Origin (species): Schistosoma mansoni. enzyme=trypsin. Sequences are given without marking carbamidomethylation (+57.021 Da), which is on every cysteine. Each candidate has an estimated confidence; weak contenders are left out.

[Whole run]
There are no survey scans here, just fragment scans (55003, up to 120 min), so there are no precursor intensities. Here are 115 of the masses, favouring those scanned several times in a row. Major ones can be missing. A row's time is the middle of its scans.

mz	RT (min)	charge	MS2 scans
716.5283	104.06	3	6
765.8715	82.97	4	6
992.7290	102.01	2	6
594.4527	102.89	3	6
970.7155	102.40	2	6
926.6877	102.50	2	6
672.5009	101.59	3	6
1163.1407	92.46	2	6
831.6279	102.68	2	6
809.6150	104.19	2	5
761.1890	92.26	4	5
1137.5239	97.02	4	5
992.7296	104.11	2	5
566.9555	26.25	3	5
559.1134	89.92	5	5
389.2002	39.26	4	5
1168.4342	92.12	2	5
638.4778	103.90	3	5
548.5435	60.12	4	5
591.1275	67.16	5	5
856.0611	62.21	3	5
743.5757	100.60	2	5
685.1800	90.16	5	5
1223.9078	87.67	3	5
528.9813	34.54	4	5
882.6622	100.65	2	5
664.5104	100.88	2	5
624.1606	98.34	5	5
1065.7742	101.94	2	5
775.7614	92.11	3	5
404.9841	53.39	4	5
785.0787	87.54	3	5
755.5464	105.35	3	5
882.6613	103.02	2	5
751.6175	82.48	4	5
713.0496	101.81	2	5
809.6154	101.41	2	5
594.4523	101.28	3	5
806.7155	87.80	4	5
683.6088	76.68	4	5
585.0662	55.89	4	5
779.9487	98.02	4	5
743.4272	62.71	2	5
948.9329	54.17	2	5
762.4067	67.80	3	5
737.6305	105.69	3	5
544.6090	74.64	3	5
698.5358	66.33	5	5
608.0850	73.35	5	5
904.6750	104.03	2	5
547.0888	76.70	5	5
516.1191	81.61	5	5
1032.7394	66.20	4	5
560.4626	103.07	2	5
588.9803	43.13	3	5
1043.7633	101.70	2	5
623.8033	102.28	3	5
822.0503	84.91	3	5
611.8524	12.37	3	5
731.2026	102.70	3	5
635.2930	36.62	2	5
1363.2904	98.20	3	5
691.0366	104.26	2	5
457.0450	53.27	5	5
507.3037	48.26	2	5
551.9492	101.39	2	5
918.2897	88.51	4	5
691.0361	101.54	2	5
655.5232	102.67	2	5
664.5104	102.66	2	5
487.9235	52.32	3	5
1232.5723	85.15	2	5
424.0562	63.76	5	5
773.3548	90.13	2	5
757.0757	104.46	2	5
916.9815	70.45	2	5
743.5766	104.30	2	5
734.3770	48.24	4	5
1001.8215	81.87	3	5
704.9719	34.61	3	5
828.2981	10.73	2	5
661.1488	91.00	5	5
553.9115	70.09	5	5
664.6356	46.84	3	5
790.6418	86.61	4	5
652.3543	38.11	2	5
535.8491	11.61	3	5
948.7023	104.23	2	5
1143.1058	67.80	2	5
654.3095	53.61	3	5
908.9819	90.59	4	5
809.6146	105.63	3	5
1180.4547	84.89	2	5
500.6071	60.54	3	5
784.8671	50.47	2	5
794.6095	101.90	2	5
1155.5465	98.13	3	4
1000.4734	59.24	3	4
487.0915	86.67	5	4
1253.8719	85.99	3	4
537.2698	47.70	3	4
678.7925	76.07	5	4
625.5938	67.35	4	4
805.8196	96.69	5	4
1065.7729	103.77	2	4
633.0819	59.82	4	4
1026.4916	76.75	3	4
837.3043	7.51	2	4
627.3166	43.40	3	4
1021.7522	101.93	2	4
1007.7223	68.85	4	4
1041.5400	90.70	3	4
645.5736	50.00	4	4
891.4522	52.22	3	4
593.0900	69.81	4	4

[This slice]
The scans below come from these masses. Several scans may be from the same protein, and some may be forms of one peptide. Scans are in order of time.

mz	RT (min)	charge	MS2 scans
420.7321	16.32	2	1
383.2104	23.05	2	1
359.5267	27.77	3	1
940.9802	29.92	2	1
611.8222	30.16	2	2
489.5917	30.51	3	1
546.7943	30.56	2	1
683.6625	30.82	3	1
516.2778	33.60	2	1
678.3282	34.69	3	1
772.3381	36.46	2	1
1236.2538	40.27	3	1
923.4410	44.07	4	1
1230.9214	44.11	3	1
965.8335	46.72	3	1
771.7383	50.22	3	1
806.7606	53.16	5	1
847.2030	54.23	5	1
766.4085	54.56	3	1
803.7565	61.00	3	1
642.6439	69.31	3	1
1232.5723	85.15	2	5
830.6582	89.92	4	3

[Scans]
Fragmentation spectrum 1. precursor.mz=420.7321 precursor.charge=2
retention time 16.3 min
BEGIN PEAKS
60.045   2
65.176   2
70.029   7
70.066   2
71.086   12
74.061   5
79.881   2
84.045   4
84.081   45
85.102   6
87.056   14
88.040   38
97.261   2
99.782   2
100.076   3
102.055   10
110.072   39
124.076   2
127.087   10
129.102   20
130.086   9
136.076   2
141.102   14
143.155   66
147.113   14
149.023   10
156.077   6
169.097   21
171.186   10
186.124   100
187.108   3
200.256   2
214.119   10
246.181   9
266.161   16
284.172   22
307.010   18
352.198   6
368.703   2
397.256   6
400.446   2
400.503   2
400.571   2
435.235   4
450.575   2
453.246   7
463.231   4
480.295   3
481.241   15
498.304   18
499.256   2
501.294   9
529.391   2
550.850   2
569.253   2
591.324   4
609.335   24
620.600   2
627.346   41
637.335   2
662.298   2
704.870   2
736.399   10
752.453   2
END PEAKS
Marked peaks: y1 +K at 147.113; y2 +H at 284.172; y3 +L at 397.256; y4 +T at 498.304; y5 +E at 627.346; b2 +NV at 214.119; y1-H2O at 129.102; y1-NH3 at 130.086; y2-H2O at 266.161; y4-H2O at 480.295; y5-H2O at 609.335; a1 at 87.056; a2 at 186.124; internal TLH at 352.198; internal ETLH at 481.241; imm. T at 74.061; imm. E-H2O at 84.045; imm. K-NH3 at 84.081; imm. E at 102.055; imm. H at 110.072
What it could be:
#1 NVETLHK (prob. 99%)

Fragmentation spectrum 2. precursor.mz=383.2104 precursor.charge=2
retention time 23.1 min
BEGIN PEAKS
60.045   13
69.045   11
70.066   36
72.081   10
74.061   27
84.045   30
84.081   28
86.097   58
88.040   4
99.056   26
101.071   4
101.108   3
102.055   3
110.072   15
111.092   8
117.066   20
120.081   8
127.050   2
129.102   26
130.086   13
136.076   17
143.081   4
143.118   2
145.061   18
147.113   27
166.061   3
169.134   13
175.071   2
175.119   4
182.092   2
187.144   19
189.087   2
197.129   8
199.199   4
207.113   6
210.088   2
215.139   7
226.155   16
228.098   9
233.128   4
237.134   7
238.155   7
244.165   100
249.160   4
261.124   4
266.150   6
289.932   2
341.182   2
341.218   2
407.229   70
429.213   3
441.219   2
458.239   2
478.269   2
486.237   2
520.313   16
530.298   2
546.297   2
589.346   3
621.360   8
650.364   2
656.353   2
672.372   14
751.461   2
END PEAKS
Marked peaks: y1 +K at 147.113; y2 +P at 244.165; y3 +Y at 407.229; y4 +I at 520.313; y5 +T at 621.360; b2 +GS at 145.061; y1-H2O at 129.102; y1-NH3 at 130.086; y2-H2O at 226.155; b2-H2O at 127.050; b3-H2O at 228.098; b4-H2O at 341.182; a2 at 117.066; internal TI-CO at 187.144; internal ST at 189.087; internal TI-H2O at 197.129; internal TI at 215.139; internal YP-CO at 233.128; internal YP at 261.124; imm. S at 60.045; imm. P at 70.066; imm. T at 74.061; imm. K-NH3 at 84.081; imm. L/I at 86.097; imm. K at 101.108; imm. Y at 136.076
What it could be:
#1 GSTIYPK (prob. 99%)

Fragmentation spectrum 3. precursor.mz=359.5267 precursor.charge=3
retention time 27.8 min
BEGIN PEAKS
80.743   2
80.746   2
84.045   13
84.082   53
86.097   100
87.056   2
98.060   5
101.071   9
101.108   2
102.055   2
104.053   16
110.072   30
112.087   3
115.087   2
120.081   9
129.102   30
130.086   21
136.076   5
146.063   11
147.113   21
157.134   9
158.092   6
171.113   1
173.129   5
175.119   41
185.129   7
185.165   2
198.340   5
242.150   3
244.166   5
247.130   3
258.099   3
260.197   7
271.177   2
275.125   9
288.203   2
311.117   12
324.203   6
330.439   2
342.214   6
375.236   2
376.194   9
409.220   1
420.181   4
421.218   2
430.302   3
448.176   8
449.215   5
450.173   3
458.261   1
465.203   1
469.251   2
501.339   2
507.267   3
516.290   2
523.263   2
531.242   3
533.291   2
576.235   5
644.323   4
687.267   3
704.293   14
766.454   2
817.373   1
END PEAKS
Marked peaks: y1 +K at 147.113; y2 +I at 260.197; y4 +GL at 430.302; y5 +A at 501.339; y7 +HQ at 766.454; b2 +[+42.0106]-MH at 311.117; b3 +H at 448.176; b4 +Q at 576.235; b6 +AG at 704.293; b7 +L at 817.373; y1-H2O at 129.102; y1-NH3 at 130.086; b6-NH3 at 687.267; a1 at 146.063; a3 at 420.181; internal GL at 171.113; internal AGL at 242.150; internal HH-CO at 247.130; internal HH at 275.125; imm. Q-NH3 at 84.045; imm. K-NH3 at 84.082; imm. L/I at 86.097; imm. Q at 101.071; imm. K at 101.108; imm. M at 104.053; imm. H at 110.072
What it could be:
#1 [+42.0106]-MHHQAGLIK (prob. 99%)

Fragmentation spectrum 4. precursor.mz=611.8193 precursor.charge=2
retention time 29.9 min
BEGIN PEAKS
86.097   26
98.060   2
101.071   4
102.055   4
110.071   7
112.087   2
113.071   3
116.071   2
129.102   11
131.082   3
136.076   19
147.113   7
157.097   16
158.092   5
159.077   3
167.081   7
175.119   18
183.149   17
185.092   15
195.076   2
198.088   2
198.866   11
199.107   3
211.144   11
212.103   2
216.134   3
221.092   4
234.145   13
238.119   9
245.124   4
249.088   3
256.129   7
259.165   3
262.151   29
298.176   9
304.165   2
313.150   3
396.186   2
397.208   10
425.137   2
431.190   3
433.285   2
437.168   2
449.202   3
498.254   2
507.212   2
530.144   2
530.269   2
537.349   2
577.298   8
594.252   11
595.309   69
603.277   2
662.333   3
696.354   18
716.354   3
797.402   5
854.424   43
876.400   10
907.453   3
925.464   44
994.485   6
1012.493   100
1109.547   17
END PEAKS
Marked peaks: y1 +K at 147.113; y2 +S at 234.145; y3 +Y at 397.208; y4 +T at 498.254; y5 +P at 595.309; y6 +T at 696.354; y7 +T at 797.402; y8 +G at 854.424; y9 +A at 925.464; y10 +S at 1012.493; y11 +P at 1109.547; b2 +LP at 211.144; b3 +S at 298.176; y1-H2O at 129.102; y2-H2O at 216.134; y5-H2O at 577.298; y9-H2O at 907.453; y10-H2O at 994.485; a2 at 183.149; internal SA-CO at 131.082; internal PS-CO at 157.097; internal SA at 159.077; internal PS-H2O at 167.081; internal PS at 185.092; internal TP at 199.107; internal PSA-H2O at 238.119; internal PSA at 256.129; internal PSAG at 313.150; internal PTYS at 449.202; imm. L/I at 86.097; imm. Y at 136.076
What it could be:
#1 LPSAGTTPTYSK (prob. 99%)

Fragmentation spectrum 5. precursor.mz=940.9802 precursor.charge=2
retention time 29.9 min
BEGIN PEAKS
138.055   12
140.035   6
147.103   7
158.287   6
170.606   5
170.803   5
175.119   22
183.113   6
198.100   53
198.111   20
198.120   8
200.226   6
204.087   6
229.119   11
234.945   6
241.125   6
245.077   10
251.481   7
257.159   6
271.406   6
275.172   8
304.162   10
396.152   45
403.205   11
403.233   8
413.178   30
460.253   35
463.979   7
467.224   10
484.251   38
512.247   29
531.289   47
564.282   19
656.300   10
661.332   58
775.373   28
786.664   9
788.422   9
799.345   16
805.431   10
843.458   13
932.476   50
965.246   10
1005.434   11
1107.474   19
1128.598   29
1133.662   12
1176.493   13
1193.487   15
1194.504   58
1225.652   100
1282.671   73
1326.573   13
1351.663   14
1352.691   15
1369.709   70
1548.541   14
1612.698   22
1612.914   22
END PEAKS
Marked peaks: y2 +QK at 275.172; y3 +Q at 403.233; y4 +G at 460.253; y5 +A at 531.289; y8 +GTV at 788.422; y10 +GS at 932.476; y12 +PV at 1128.598; y13 +P at 1225.652; y14 +G at 1282.671; y15 +S at 1369.709; b5 at 413.178; b6 +V at 512.247; b8 +SG at 656.300; y2-H2O at 257.159; y15-NH3 at 1352.691; b5-NH3 at 396.152; a6 at 484.251
What it could be:
#1 PSGGNVSGPPVGSGTVAGQQK (prob. 99%)

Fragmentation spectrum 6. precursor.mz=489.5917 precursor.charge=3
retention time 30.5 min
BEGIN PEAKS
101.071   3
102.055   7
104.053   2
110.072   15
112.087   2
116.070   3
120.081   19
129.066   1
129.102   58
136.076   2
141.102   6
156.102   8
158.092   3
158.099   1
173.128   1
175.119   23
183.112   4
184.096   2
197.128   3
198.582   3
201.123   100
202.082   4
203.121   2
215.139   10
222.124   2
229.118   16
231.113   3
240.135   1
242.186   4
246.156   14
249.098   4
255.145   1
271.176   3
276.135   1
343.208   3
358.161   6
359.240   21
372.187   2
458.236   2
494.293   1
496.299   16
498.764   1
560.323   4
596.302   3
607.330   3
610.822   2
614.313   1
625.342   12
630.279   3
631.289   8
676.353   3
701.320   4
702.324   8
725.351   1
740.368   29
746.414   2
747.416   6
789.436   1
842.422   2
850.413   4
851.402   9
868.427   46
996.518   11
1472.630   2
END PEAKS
Marked peaks: y1 +R at 175.119; y2 +A at 246.156; y3 +L at 359.240; y4 +H at 496.299; y5 +E at 625.342; y6 +D at 740.368; y7 +Q at 868.427; y8 +K at 996.518; y8++ at 498.764; b2 +DI at 229.118; b3 +E at 358.161; b7 at 842.422; y1-NH3 at 158.092; y5-H2O at 607.330; y7-H2O at 850.413; y7-NH3 at 851.402; y10-H2O++ at 610.822; a2 at 201.123; internal LK at 242.186; internal KQD at 372.187; imm. Q at 101.071; imm. E at 102.055; imm. H at 110.072; imm. R-NH3 at 112.087
What it could be:
#1 DIELKQDEHLAR (prob. 99%)

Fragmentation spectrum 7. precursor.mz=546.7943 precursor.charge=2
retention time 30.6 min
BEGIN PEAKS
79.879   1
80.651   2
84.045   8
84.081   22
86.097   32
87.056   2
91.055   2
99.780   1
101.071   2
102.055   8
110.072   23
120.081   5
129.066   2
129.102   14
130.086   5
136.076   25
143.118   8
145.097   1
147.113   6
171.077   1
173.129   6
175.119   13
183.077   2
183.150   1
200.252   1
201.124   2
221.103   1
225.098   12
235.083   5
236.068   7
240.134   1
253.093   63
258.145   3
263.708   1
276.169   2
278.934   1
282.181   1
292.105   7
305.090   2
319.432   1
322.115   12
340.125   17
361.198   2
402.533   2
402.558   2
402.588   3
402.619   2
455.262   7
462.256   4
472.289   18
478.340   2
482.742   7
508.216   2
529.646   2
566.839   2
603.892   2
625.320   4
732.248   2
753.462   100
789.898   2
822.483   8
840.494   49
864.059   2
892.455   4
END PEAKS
Marked peaks: y1 +R at 175.119; y4 +PIS at 472.289; y7 +PAI at 753.462; y8 +S at 840.494; b2 +DH at 253.093; b3 +S at 340.125; b5 +PA at 508.216; y4-NH3 at 455.262; y8-H2O at 822.483; b2-H2O at 235.083; b3-H2O at 322.115; a2 at 225.098; internal IS-CO at 173.129; internal IS at 201.124; internal PAI at 282.181; imm. L/I at 86.097; imm. H at 110.072
What it could be:
#1 DHSPAIPISR (prob. 99%)

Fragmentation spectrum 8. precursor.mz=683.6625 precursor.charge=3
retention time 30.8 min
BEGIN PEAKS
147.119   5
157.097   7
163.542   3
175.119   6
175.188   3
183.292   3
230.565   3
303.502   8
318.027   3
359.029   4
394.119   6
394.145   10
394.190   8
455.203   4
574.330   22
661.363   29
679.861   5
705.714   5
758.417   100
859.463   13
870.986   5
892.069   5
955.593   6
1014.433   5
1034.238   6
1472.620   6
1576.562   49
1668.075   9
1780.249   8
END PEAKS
Marked peaks: y1 +R at 175.119; y5 at 574.330; y6 +S at 661.363; y7 +P at 758.417; y8 +T at 859.463; b2 +VG at 157.097
What it could be:
#1 VGSM[+15.9949]DNERDGITPSGTLQR (prob. 90%)

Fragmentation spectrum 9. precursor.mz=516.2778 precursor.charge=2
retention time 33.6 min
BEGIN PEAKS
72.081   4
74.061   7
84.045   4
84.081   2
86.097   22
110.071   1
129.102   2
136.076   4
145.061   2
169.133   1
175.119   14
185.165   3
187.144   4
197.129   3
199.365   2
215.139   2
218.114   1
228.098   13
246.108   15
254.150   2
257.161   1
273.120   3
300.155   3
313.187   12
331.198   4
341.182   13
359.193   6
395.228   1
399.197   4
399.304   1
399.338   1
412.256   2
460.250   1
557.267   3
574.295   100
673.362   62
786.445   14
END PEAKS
Marked peaks: y1 +R at 175.119; y4 +GLD at 460.250; y6 +GG at 574.295; y7 +V at 673.362; y8 +L at 786.445; b2 +SG at 145.061; b3 +T at 246.108; b4 +L at 359.193; y2-NH3 at 273.120; y6-NH3 at 557.267; b3-H2O at 228.098; b4-H2O at 341.182; a3 at 218.114; a4 at 331.198; internal TL-CO at 187.144; internal TL-H2O at 197.129; internal TL at 215.139; imm. V at 72.081; imm. T at 74.061; imm. L/I at 86.097
What it could be:
#1 SGTLVGGGLDR (prob. 99%)

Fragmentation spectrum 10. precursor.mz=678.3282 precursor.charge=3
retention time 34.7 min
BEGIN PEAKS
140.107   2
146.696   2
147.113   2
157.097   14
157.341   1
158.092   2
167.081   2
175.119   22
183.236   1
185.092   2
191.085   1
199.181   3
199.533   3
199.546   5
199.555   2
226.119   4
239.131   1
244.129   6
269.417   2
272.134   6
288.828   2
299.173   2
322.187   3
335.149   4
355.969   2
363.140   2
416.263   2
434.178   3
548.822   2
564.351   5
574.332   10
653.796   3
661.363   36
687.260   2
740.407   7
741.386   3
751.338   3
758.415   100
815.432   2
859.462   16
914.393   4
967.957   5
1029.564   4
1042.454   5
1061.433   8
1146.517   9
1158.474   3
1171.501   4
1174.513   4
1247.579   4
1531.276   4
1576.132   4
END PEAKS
Relative to scan 8, the neutral mass is about 16.00 Da lighter. Shared peaks include scan 8's b2, y1, y5, y6, y7 and y8.
Marked peaks: y1 +R at 175.119; y3 +LQ at 416.263; y5 +GT at 574.332; y6 +S at 661.363; y7 +P at 758.415; y8 +T at 859.462; y10 +GI at 1029.564; b2 +VG at 157.097; b3 +S at 244.129; b10 at 1061.433; b11 +I at 1174.513; y1-NH3 at 158.092; y7-H2O at 740.407; y7-NH3 at 741.386; b3-H2O at 226.119; a11 at 1146.517; internal PS-H2O at 167.081; internal PS at 185.092; internal RD at 272.134
What it could be:
#1 VGSMDNERDGITPSGTLQR (prob. 99%)

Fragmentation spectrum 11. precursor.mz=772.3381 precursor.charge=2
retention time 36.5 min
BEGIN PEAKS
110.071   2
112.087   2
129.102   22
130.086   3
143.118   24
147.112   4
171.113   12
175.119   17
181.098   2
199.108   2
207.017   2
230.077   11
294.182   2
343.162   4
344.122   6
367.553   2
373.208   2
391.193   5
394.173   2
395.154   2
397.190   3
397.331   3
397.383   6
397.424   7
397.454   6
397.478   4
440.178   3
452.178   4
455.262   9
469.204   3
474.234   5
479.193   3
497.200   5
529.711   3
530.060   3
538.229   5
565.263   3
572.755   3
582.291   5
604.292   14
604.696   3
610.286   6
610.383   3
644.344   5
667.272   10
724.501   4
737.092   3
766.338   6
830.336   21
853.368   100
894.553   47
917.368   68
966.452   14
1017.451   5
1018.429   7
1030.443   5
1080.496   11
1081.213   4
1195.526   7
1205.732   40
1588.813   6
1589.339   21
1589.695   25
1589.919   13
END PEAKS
Marked peaks: y1 +R at 175.119; y3 +TD at 391.193; y4 +M[+15.9949] at 538.229; y5 +E at 667.272; y6 +Y at 830.336; y7 +S at 917.368; y8 +I at 1030.443; y9++ +N at 572.755; b2 +GL at 171.113; y4-CH4SO at 474.234; y6-CH4SO at 766.338; y7-CH4SO at 853.368; y8-CH4SO at 966.452; y9-CH4SO at 1080.496; y10-CH4SO at 1195.526; b5-NH3 at 497.200; b6-NH3 at 610.286; a2 at 143.118; internal LND at 343.162; internal NDN at 344.122; imm. R-NH3 at 112.087
What it could be:
#1 GLNDNISYEM[+15.9949]TDR (prob. 99%)

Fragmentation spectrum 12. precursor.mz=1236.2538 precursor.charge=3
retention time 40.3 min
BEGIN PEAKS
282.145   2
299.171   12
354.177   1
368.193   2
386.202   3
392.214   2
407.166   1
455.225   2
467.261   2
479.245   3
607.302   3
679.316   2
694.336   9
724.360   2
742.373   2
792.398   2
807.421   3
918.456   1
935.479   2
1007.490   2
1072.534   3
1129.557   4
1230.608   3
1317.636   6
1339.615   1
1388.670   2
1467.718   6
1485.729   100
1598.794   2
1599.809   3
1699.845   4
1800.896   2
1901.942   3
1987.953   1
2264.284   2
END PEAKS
Marked peaks: y4 at 392.214; y5 +S at 479.245; y7 +GA at 607.302; y8 +S at 694.336; y9 +I at 807.421; y10 +Q at 935.479; y11 +H at 1072.534; y12 +G at 1129.557; y13 +T at 1230.608; y14 +S at 1317.636; y15 +A at 1388.670; y16 +P at 1485.729; y17 +I at 1598.794; y18 +T at 1699.845; y19 +T at 1800.896; y20 +T at 1901.942; b3 +NAI at 299.171; b4 +S at 386.202; y10-NH3 at 918.456; y16-H2O at 1467.718; b3-NH3 at 282.145; b4-H2O at 368.193; b5-H2O at 455.225; b8-H2O at 742.373; y17 isotope at 1599.809
What it could be:
#1 NAISSTSVTTGYSSGGM[+15.9949]TSTTTIPASTGHQISGASSTGK (prob. 90%)

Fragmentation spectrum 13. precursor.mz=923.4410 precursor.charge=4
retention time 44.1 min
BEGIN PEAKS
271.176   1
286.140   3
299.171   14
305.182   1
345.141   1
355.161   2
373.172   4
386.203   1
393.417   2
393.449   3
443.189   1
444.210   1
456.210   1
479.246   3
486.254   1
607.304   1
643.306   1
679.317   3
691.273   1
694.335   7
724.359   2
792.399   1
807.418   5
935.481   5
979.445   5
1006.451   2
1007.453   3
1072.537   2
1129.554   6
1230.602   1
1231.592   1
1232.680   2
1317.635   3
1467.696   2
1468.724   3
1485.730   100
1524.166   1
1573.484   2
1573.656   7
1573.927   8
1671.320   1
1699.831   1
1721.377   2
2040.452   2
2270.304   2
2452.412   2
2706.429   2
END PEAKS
Relative to scan 12, this peptide measures about 16.00 Da lighter. Shared peaks include scan 12's y8, y9, y10, y11, y12, y13, y14 and y16.
Marked peaks: y3 +TGK at 305.182; y5 +SS at 479.246; y7 +GA at 607.304; y8 +S at 694.335; y9 +I at 807.418; y10 +Q at 935.481; y11 +H at 1072.537; y12 +G at 1129.554; y13 +T at 1230.602; y14 +S at 1317.635; y16 +PA at 1485.730; b3 +NAI at 299.171; b4 +S at 386.203; b5-NH3 at 456.210; b7-H2O at 643.306; a3 at 271.176
What it could be:
#1 NAISSTSVTTGYSSGGMTSTTTIPASTGHQISGASSTGK (prob. 90%)

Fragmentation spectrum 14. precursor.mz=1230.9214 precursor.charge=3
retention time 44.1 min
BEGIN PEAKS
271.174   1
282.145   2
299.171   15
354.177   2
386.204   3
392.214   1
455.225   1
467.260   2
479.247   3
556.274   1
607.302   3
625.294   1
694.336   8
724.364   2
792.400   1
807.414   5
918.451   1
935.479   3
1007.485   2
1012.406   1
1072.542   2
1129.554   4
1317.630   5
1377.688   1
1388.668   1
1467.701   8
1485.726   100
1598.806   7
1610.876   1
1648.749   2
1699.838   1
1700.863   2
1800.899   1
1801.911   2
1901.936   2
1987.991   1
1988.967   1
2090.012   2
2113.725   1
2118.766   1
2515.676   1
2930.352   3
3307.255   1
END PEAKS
The same neutral mass as scan 13, at another charge and at about the same time. Shared peaks include that scan's y7, y8, y9, y10, y11, y12, y14 and y16.
Marked peaks: y4 at 392.214; y5 +S at 479.247; y7 +GA at 607.302; y8 +S at 694.336; y9 +I at 807.414; y10 +Q at 935.479; y11 +H at 1072.542; y12 +G at 1129.554; y14 +ST at 1317.630; y15 +A at 1388.668; y16 +P at 1485.726; y17 +I at 1598.806; y18 +T at 1699.838; y19 +T at 1800.899; y20 +T at 1901.936; y21 +S at 1988.967; y22 +T at 2090.012; b3 +NAI at 299.171; b4 +S at 386.204; y10-NH3 at 918.451; y16-H2O at 1467.701; b3-NH3 at 282.145; b5-H2O at 455.225; b6-H2O at 556.274; a3 at 271.174; y19 isotope at 1801.911
What it could be:
#1 NAISSTSVTTGYSSGGMTSTTTIPASTGHQISGASSTGK (prob. 99%)

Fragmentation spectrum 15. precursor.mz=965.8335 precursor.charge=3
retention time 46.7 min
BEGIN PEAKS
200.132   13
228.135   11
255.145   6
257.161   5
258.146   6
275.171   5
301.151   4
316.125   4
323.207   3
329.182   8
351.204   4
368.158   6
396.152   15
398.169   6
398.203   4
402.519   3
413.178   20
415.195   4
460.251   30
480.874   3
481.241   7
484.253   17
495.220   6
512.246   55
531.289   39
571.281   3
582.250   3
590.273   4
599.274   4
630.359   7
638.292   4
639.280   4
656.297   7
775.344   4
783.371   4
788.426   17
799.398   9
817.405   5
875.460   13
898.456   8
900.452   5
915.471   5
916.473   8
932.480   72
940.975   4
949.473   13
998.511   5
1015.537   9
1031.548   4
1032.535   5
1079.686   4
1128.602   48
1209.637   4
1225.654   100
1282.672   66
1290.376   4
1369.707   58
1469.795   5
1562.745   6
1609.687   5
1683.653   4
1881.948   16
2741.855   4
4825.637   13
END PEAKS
Compared with scan 5, the neutral mass is about 1014.53 Da heavier. Shared peaks include that scan's y4, y5, y8, y10, y12, y13, y14 and y15.
Marked peaks: y2 +QK at 275.171; y4 +GQ at 460.251; y5 +A at 531.289; y6 +V at 630.359; y8 +GT at 788.426; y9 +S at 875.460; y10 +G at 932.480; y11 +V at 1031.548; y12 +P at 1128.602; y13 +P at 1225.654; y14 +G at 1282.672; y15 +S at 1369.707; y21++ at 940.975; b2 +NI at 228.135; b3 +T at 329.182; b8 at 817.405; b9 +V at 916.473; b10 +V at 1015.537; y2-H2O at 257.161; y2-NH3 at 258.146; b4-H2O at 398.203; b8-H2O at 799.398; b9-H2O at 898.456; b10-NH3 at 998.511; internal NSV at 301.151; internal SGGN at 316.125; internal GPPV at 351.204; internal PSGGN at 413.178; internal PSGGNV at 512.246
What it could be:
#1 NITSTNSVVVPSGGNVSGPPVGSGTVAGQQK (prob. 99%)

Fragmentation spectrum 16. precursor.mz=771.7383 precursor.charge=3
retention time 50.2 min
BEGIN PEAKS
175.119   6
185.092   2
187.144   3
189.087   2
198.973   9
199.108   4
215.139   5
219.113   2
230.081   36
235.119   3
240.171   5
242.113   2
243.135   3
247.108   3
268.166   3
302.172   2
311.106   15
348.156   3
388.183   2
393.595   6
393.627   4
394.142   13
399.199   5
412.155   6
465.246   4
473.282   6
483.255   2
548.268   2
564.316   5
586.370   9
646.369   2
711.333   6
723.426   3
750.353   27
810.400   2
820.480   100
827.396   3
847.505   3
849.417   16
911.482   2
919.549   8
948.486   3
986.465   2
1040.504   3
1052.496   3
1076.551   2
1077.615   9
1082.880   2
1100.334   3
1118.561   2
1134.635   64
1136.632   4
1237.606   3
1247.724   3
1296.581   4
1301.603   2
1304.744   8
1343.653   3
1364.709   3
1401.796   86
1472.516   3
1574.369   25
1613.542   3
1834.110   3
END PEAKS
Marked peaks: y1 +R at 175.119; y4 +GIQ at 473.282; y5 +L at 586.370; y6 +H at 723.426; y7 +P at 820.480; y8 +V at 919.549; y10 +GT at 1077.615; y11 +G at 1134.635; y12 +I at 1247.724; y13 +G at 1304.744; y14 +P at 1401.796; b2 +YM[+15.9949] at 311.106; b3 +T at 412.155; b2-CH4SO at 247.108; b3-CH4SO at 348.156; b3-H2O at 394.142; b5-CH4SO at 548.268; internal TL-CO at 187.144; internal ST at 189.087; internal TL at 215.139; internal PH at 235.119; internal PGI at 268.166; internal TLS at 302.172; internal STAQ at 388.183; internal PGIGGT at 483.255; internal PHLGIQ at 646.369
What it could be:
#1 YM[+15.9949]TLSTAQPGIGGTVPHLGIQR (prob. 99%)

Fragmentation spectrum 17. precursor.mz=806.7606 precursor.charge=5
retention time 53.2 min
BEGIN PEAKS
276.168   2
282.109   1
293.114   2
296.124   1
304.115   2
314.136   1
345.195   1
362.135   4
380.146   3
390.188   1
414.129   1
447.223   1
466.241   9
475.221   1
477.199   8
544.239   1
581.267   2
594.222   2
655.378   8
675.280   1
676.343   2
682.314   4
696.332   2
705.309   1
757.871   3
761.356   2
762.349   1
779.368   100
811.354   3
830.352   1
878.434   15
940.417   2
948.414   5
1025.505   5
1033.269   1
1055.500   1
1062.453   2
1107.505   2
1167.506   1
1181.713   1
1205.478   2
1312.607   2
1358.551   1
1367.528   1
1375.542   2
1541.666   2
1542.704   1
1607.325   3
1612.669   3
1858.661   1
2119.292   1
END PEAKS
Marked peaks: y2 +TR at 276.168; y5 +EYQ at 696.332; y6 +D at 811.354; y7 +H at 948.414; y8 +N at 1062.453; y10 +HL at 1312.607; b3 +ESY at 380.146; b27++ at 1541.666; y11-NH3++ at 705.309; y12-H2O++ at 761.356; b3-H2O at 362.135; b4-H2O at 475.221
What it could be:
#1 ESYISYPSYEIDN[+0.9840]TPSQSSFGHLNHLNHDEYQTR (prob. 25%)
#2 ESYISYPSYEIDNTPSQSSFGHLN[+0.9840]HLNHDEYQTR (prob. 25%)
#3 ESYISYPSYEIDNTPSQ[+0.9840]SSFGHLNHLNHDEYQTR (prob. 5%)

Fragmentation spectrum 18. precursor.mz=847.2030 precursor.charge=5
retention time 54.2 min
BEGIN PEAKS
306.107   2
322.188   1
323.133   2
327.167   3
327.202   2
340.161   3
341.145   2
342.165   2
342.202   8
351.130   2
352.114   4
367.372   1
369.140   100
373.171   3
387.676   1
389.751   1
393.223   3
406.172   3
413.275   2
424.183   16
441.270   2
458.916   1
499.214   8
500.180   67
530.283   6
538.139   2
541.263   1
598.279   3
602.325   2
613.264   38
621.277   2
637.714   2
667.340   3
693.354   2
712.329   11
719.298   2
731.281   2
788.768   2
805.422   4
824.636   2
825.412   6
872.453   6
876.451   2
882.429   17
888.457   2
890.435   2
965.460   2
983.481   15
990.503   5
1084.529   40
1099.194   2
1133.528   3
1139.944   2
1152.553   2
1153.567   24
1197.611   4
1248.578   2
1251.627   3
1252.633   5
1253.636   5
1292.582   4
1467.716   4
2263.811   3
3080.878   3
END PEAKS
Marked peaks: y3 +FAR at 393.223; y4 +H at 530.283; y5 +H at 667.340; y8 +GGT at 882.429; y9 +T at 983.481; y10 +T at 1084.529; y11 +I at 1197.611; y22++ at 1248.578; b3 +[-17.0265]-QQE at 369.140; b4 +M at 500.180; b5 +L at 613.264; b6 +V at 712.329; b7 +L at 825.412; y9-H2O at 965.460; b3-H2O at 351.130; b3-NH3 at 352.114; a3 at 341.145; internal PQT at 327.167; internal VLN at 327.202; internal NPQ at 340.161; internal TGDV at 373.171; internal PQTGD at 499.214; internal PQTGDV at 598.279
What it could be:
#1 [-17.0265]-QQEMLVLNPQTGDVLSDQYSSHHQTNTITTGGTHHFAR (prob. 90%)

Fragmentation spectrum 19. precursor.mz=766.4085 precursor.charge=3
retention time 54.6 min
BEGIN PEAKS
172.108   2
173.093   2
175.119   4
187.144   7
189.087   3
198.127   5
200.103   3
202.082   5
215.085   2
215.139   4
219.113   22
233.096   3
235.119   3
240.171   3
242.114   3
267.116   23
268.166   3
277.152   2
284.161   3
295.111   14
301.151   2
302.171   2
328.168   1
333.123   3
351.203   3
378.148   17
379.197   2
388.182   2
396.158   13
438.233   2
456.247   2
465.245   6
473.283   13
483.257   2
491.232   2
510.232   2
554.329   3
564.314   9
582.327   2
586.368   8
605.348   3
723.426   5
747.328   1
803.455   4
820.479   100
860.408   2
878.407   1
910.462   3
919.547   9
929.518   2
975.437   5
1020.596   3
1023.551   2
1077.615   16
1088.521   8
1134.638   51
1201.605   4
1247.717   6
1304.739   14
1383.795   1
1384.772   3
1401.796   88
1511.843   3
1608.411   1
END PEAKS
Compared with scan 16, this peptide measures about 15.99 Da lighter. The peaks in common include scan 16's y6, y7, y8, y10, y11, y12, y13 and y14. Shifted by that mass: that scan's b2 to 295.111, b3 to 396.158.
Marked peaks: y1 +R at 175.119; y4 +GIQ at 473.283; y5 +L at 586.368; y6 +H at 723.426; y7 +P at 820.479; y8 +V at 919.547; y9 +T at 1020.596; y10 +G at 1077.615; y11 +G at 1134.638; y12 +I at 1247.717; y13 +G at 1304.739; y14 +P at 1401.796; b2 +YM at 295.111; b3 +T at 396.158; y7-NH3 at 803.455; y14-H2O at 1383.795; y14-NH3 at 1384.772; y15-H2O at 1511.843; b3-H2O at 378.148; b4-H2O at 491.232; b8-H2O at 878.407; a2 at 267.116; internal AQ-CO at 172.108; internal TA at 173.093; internal TL-CO at 187.144; internal ST at 189.087; internal AQ at 200.103; internal MT-H2O at 215.085; internal TL at 215.139; internal MT at 233.096; internal PH at 235.119; internal PGI at 268.166; internal TLS-H2O at 284.161; internal TAQ at 301.151; internal TLS at 302.171; internal STAQ at 388.182; internal PGIGGT at 483.257
What it could be:
#1 YMTLSTAQPGIGGTVPHLGIQR (prob. 99%)
Likely interfering peptide: SNMIIDLDDNEVR, 2+, precursor 767.36. Ions: b2 at 202.082; b3 at 333.123; y6 at 747.328; y7 at 860.408; y8 at 975.437; y9 at 1088.521; y10 at 1201.605

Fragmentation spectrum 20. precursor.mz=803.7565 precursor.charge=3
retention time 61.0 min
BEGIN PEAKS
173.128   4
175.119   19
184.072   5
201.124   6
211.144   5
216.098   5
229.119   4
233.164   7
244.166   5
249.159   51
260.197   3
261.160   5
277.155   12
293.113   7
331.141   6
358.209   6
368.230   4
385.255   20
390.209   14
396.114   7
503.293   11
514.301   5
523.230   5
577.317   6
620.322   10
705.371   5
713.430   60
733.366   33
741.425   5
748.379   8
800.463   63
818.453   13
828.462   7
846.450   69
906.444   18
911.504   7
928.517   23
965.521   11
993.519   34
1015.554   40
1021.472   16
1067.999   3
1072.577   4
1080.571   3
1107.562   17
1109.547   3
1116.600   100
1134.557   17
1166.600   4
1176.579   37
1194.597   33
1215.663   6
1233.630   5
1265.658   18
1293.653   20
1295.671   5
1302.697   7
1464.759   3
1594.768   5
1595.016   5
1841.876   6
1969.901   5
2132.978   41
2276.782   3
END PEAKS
Marked peaks: y1 +R at 175.119; y3 +TN at 390.209; y4 +L at 503.293; y6 +PL at 713.430; y7 +S at 800.463; y8 +Q at 928.517; y9 +S at 1015.554; y10 +T at 1116.600; y11 +V at 1215.663; y12 +S at 1302.697; b7 at 733.366; b8 +L at 846.450; b9 +F at 993.519; b10 +N at 1107.562; b11 +S at 1194.597; b12 +V at 1293.653; b11-H2O at 1176.579; a7 at 705.371; a8 at 818.453; a9 at 965.521; a11 at 1166.600; a12 at 1265.658; internal VT-CO at 173.128; internal VT at 201.124; internal PL at 211.144; internal SQ at 216.098
What it could be:
#1 RTLGSSMLFNSVTSQSPLLTNR (prob. 99%)
Likely interfering peptide: LFQETGNCNLVIDSAQSMNIR, 3+, precursor 804.06. Ions: b2 at 261.160; y5 at 620.322; y6 at 748.379; y8 at 906.444; y9 at 1021.472; y10 at 1134.557; y11 at 1233.630

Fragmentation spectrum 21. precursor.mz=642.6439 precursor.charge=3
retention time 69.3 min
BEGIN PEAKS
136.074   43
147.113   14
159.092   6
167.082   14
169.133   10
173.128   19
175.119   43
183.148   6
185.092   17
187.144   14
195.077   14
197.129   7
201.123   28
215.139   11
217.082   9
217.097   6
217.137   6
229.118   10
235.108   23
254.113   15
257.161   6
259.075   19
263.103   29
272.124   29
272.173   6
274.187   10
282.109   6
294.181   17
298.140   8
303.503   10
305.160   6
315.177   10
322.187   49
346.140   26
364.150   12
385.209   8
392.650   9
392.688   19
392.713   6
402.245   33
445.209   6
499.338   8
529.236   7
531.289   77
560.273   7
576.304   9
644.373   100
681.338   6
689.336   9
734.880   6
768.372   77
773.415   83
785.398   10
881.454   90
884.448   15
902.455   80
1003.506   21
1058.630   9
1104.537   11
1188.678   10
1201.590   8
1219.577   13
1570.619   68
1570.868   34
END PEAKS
Marked peaks: y1 +R at 175.119; y2 +V at 274.187; y3 +Q at 402.245; y4 +E at 531.289; y5 +L at 644.373; y6 +E at 773.415; y7 +E at 902.455; y8 +T at 1003.506; y10 +DT at 1219.577; b2 +FD at 263.103; b3 +T at 364.150; b5 +VL at 576.304; y2-NH3 at 257.161; y7-H2O at 884.448; b3-H2O at 346.140; b4-H2O at 445.209; b6-H2O at 689.336; a2 at 235.108; internal TV-CO at 173.128; internal TV at 201.123; internal DT at 217.082
What it could be:
#1 FDTVLMDTTEELEQVR (prob. 99%)

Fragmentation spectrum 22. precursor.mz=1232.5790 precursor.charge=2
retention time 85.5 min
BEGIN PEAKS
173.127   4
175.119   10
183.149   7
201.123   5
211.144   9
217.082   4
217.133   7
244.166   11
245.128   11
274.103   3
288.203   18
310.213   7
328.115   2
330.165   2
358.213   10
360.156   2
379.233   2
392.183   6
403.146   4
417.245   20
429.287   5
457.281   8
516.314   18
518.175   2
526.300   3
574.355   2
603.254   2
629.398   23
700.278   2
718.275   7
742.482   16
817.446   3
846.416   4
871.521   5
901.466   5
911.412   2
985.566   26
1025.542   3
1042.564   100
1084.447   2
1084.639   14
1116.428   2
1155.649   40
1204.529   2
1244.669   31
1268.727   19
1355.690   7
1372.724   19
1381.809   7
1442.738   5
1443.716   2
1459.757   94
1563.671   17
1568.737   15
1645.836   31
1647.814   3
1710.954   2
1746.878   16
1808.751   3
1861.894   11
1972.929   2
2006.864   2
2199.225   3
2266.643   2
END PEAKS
Marked peaks: y1 +R at 175.119; y2 +L at 288.203; y3 +E at 417.245; y4 +V at 516.314; y5 +L at 629.398; y6 +L at 742.482; y7 +E at 871.521; y8 +N at 985.566; y9 +V at 1084.639; y10 +C at 1244.669; y11 +Q at 1372.724; y12 +S at 1459.757; y13 +W at 1645.836; y14 +T at 1746.878; b2 +SL at 201.123; y11-NH3 at 1355.690; y12-NH3 at 1442.738; y16-H2O at 1972.929; b7-H2O at 700.278; a2 at 173.127; internal DT at 217.082; internal SGE at 274.103; internal SGEE at 403.146
What it could be:
#1 SLSGEEDTWSQCVNELLVELR (prob. 90%)
Likely interfering peptide: FPIVSIEDPFDQDDWETWPK, 2+, precursor 1232.57. Ions: y2 at 244.166; b2 at 245.128; b3 at 358.213; b4 at 457.281; y6 at 846.416; b8 at 901.466; y9 at 1204.529; y12 at 1563.671

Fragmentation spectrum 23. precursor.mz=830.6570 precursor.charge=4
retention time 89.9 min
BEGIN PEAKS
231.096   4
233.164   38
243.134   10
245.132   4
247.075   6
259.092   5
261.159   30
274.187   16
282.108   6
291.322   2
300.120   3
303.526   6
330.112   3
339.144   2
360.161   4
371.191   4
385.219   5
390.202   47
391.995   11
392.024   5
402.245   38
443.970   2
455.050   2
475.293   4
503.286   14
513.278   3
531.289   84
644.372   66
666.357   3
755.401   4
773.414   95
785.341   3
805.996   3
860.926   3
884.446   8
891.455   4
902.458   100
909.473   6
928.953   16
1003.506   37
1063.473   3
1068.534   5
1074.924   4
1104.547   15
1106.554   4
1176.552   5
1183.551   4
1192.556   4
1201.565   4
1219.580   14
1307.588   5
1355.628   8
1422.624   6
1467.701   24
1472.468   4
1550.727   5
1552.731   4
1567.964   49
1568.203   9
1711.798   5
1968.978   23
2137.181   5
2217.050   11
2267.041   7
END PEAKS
Compared with scan 21, this peptide measures about 1393.69 Da heavier. The peaks in common include that scan's y2, y3, y4, y5, y6, y7, y8 and y10.
Marked peaks: y2 +VR at 274.187; y3 +Q at 402.245; y4 +E at 531.289; y5 +L at 644.372; y6 +E at 773.414; y7 +E at 902.458; y8 +T at 1003.506; y9 +T at 1104.547; y10 +D at 1219.580; b2 +FL at 261.159; b3 +E at 390.202; b4 +I at 503.286; b7 +YKD at 909.473; b15++ at 928.953; y3-NH3 at 385.219; y4-H2O at 513.278; y6-H2O at 755.401; y7-H2O at 884.446; y10-H2O at 1201.565; b7-H2O at 891.455; a2 at 233.164; a4 at 475.293; internal TE at 231.096; internal LE at 243.134; internal LM at 245.132; internal MD at 247.075; internal EE at 259.092; internal LMD at 360.161; internal LEQ at 371.191
What it could be:
#1 FLEIYKDEAERFDTVLMDTTEELEQVR (prob. 99%)

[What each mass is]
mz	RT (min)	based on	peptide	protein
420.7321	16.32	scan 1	NVETLHK	DUF4139 domain-containing protein (A0A5K4ENJ7)
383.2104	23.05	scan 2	GSTIYPK	DUF4139 domain-containing protein (A0A5K4ENJ7)
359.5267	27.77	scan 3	[+42.0106]-MHHQAGLIK	DUF4139 domain-containing protein (A0A5K4ENJ7)
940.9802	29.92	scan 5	PSGGNVSGPPVGSGTVAGQQK	DUF4139 domain-containing protein (A0A5K4ENJ7)
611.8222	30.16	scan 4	LPSAGTTPTYSK	DUF4139 domain-containing protein (A0A5K4ENJ7)
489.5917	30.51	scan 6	DIELKQDEHLAR	DUF4139 domain-containing protein (A0A5K4ENJ7)
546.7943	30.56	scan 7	DHSPAIPISR	DUF4139 domain-containing protein (A0A5K4ENJ7)
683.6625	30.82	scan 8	VGSM[+15.9949]DNERDGITPSGTLQR	a variant or close relative of DUF4139 domain-containing protein (A0A5K4ENJ7)
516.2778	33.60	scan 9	SGTLVGGGLDR	DUF4139 domain-containing protein (A0A5K4ENJ7)
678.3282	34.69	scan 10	VGSMDNERDGITPSGTLQR	a variant or close relative of DUF4139 domain-containing protein (A0A5K4ENJ7)
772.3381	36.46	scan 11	GLNDNISYEM[+15.9949]TDR	DUF4139 domain-containing protein (A0A5K4ENJ7)
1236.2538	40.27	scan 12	NAISSTSVTTGYSSGGM[+15.9949]TSTTTIPASTGHQISGASSTGK	DUF4139 domain-containing protein (A0A5K4ENJ7)
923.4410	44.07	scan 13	NAISSTSVTTGYSSGGMTSTTTIPASTGHQISGASSTGK	DUF4139 domain-containing protein (A0A5K4ENJ7)
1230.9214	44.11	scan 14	NAISSTSVTTGYSSGGMTSTTTIPASTGHQISGASSTGK	DUF4139 domain-containing protein (A0A5K4ENJ7)
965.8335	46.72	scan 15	NITSTNSVVVPSGGNVSGPPVGSGTVAGQQK	DUF4139 domain-containing protein (A0A5K4ENJ7)
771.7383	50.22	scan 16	YM[+15.9949]TLSTAQPGIGGTVPHLGIQR	DUF4139 domain-containing protein (A0A5K4ENJ7)
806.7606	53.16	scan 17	ESYISYPSYEIDN[+0.9840]TPSQSSFGHLNHLNHDEYQTR (only a guess)	DUF4139 domain-containing protein (A0A5K4ENJ7), if the peptide is right
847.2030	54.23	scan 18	[-17.0265]-QQEMLVLNPQTGDVLSDQYSSHHQTNTITTGGTHHFAR	DUF4139 domain-containing protein (A0A5K4ENJ7)
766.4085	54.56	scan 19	YMTLSTAQPGIGGTVPHLGIQR	DUF4139 domain-containing protein (A0A5K4ENJ7)
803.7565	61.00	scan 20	RTLGSSMLFNSVTSQSPLLTNR	DUF4139 domain-containing protein (A0A5K4ENJ7)
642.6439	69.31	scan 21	FDTVLMDTTEELEQVR	DUF4139 domain-containing protein (A0A5K4ENJ7)
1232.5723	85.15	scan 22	SLSGEEDTWSQCVNELLVELR	DUF4139 domain-containing protein (A0A5K4ENJ7)
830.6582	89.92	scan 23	FLEIYKDEAERFDTVLMDTTEELEQVR	DUF4139 domain-containing protein (A0A5K4ENJ7)

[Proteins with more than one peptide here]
- Scans 1, 2, 3, 4, 5, 6, 7, 8, 9, 10, 11, 12, 13, 14, 15, 16, 18, 19, 20, 21, 22 and 23: 18 peptides of DUF4139 domain-containing protein (A0A5K4ENJ7) or of its close relatives. Scan 17 may belong here too.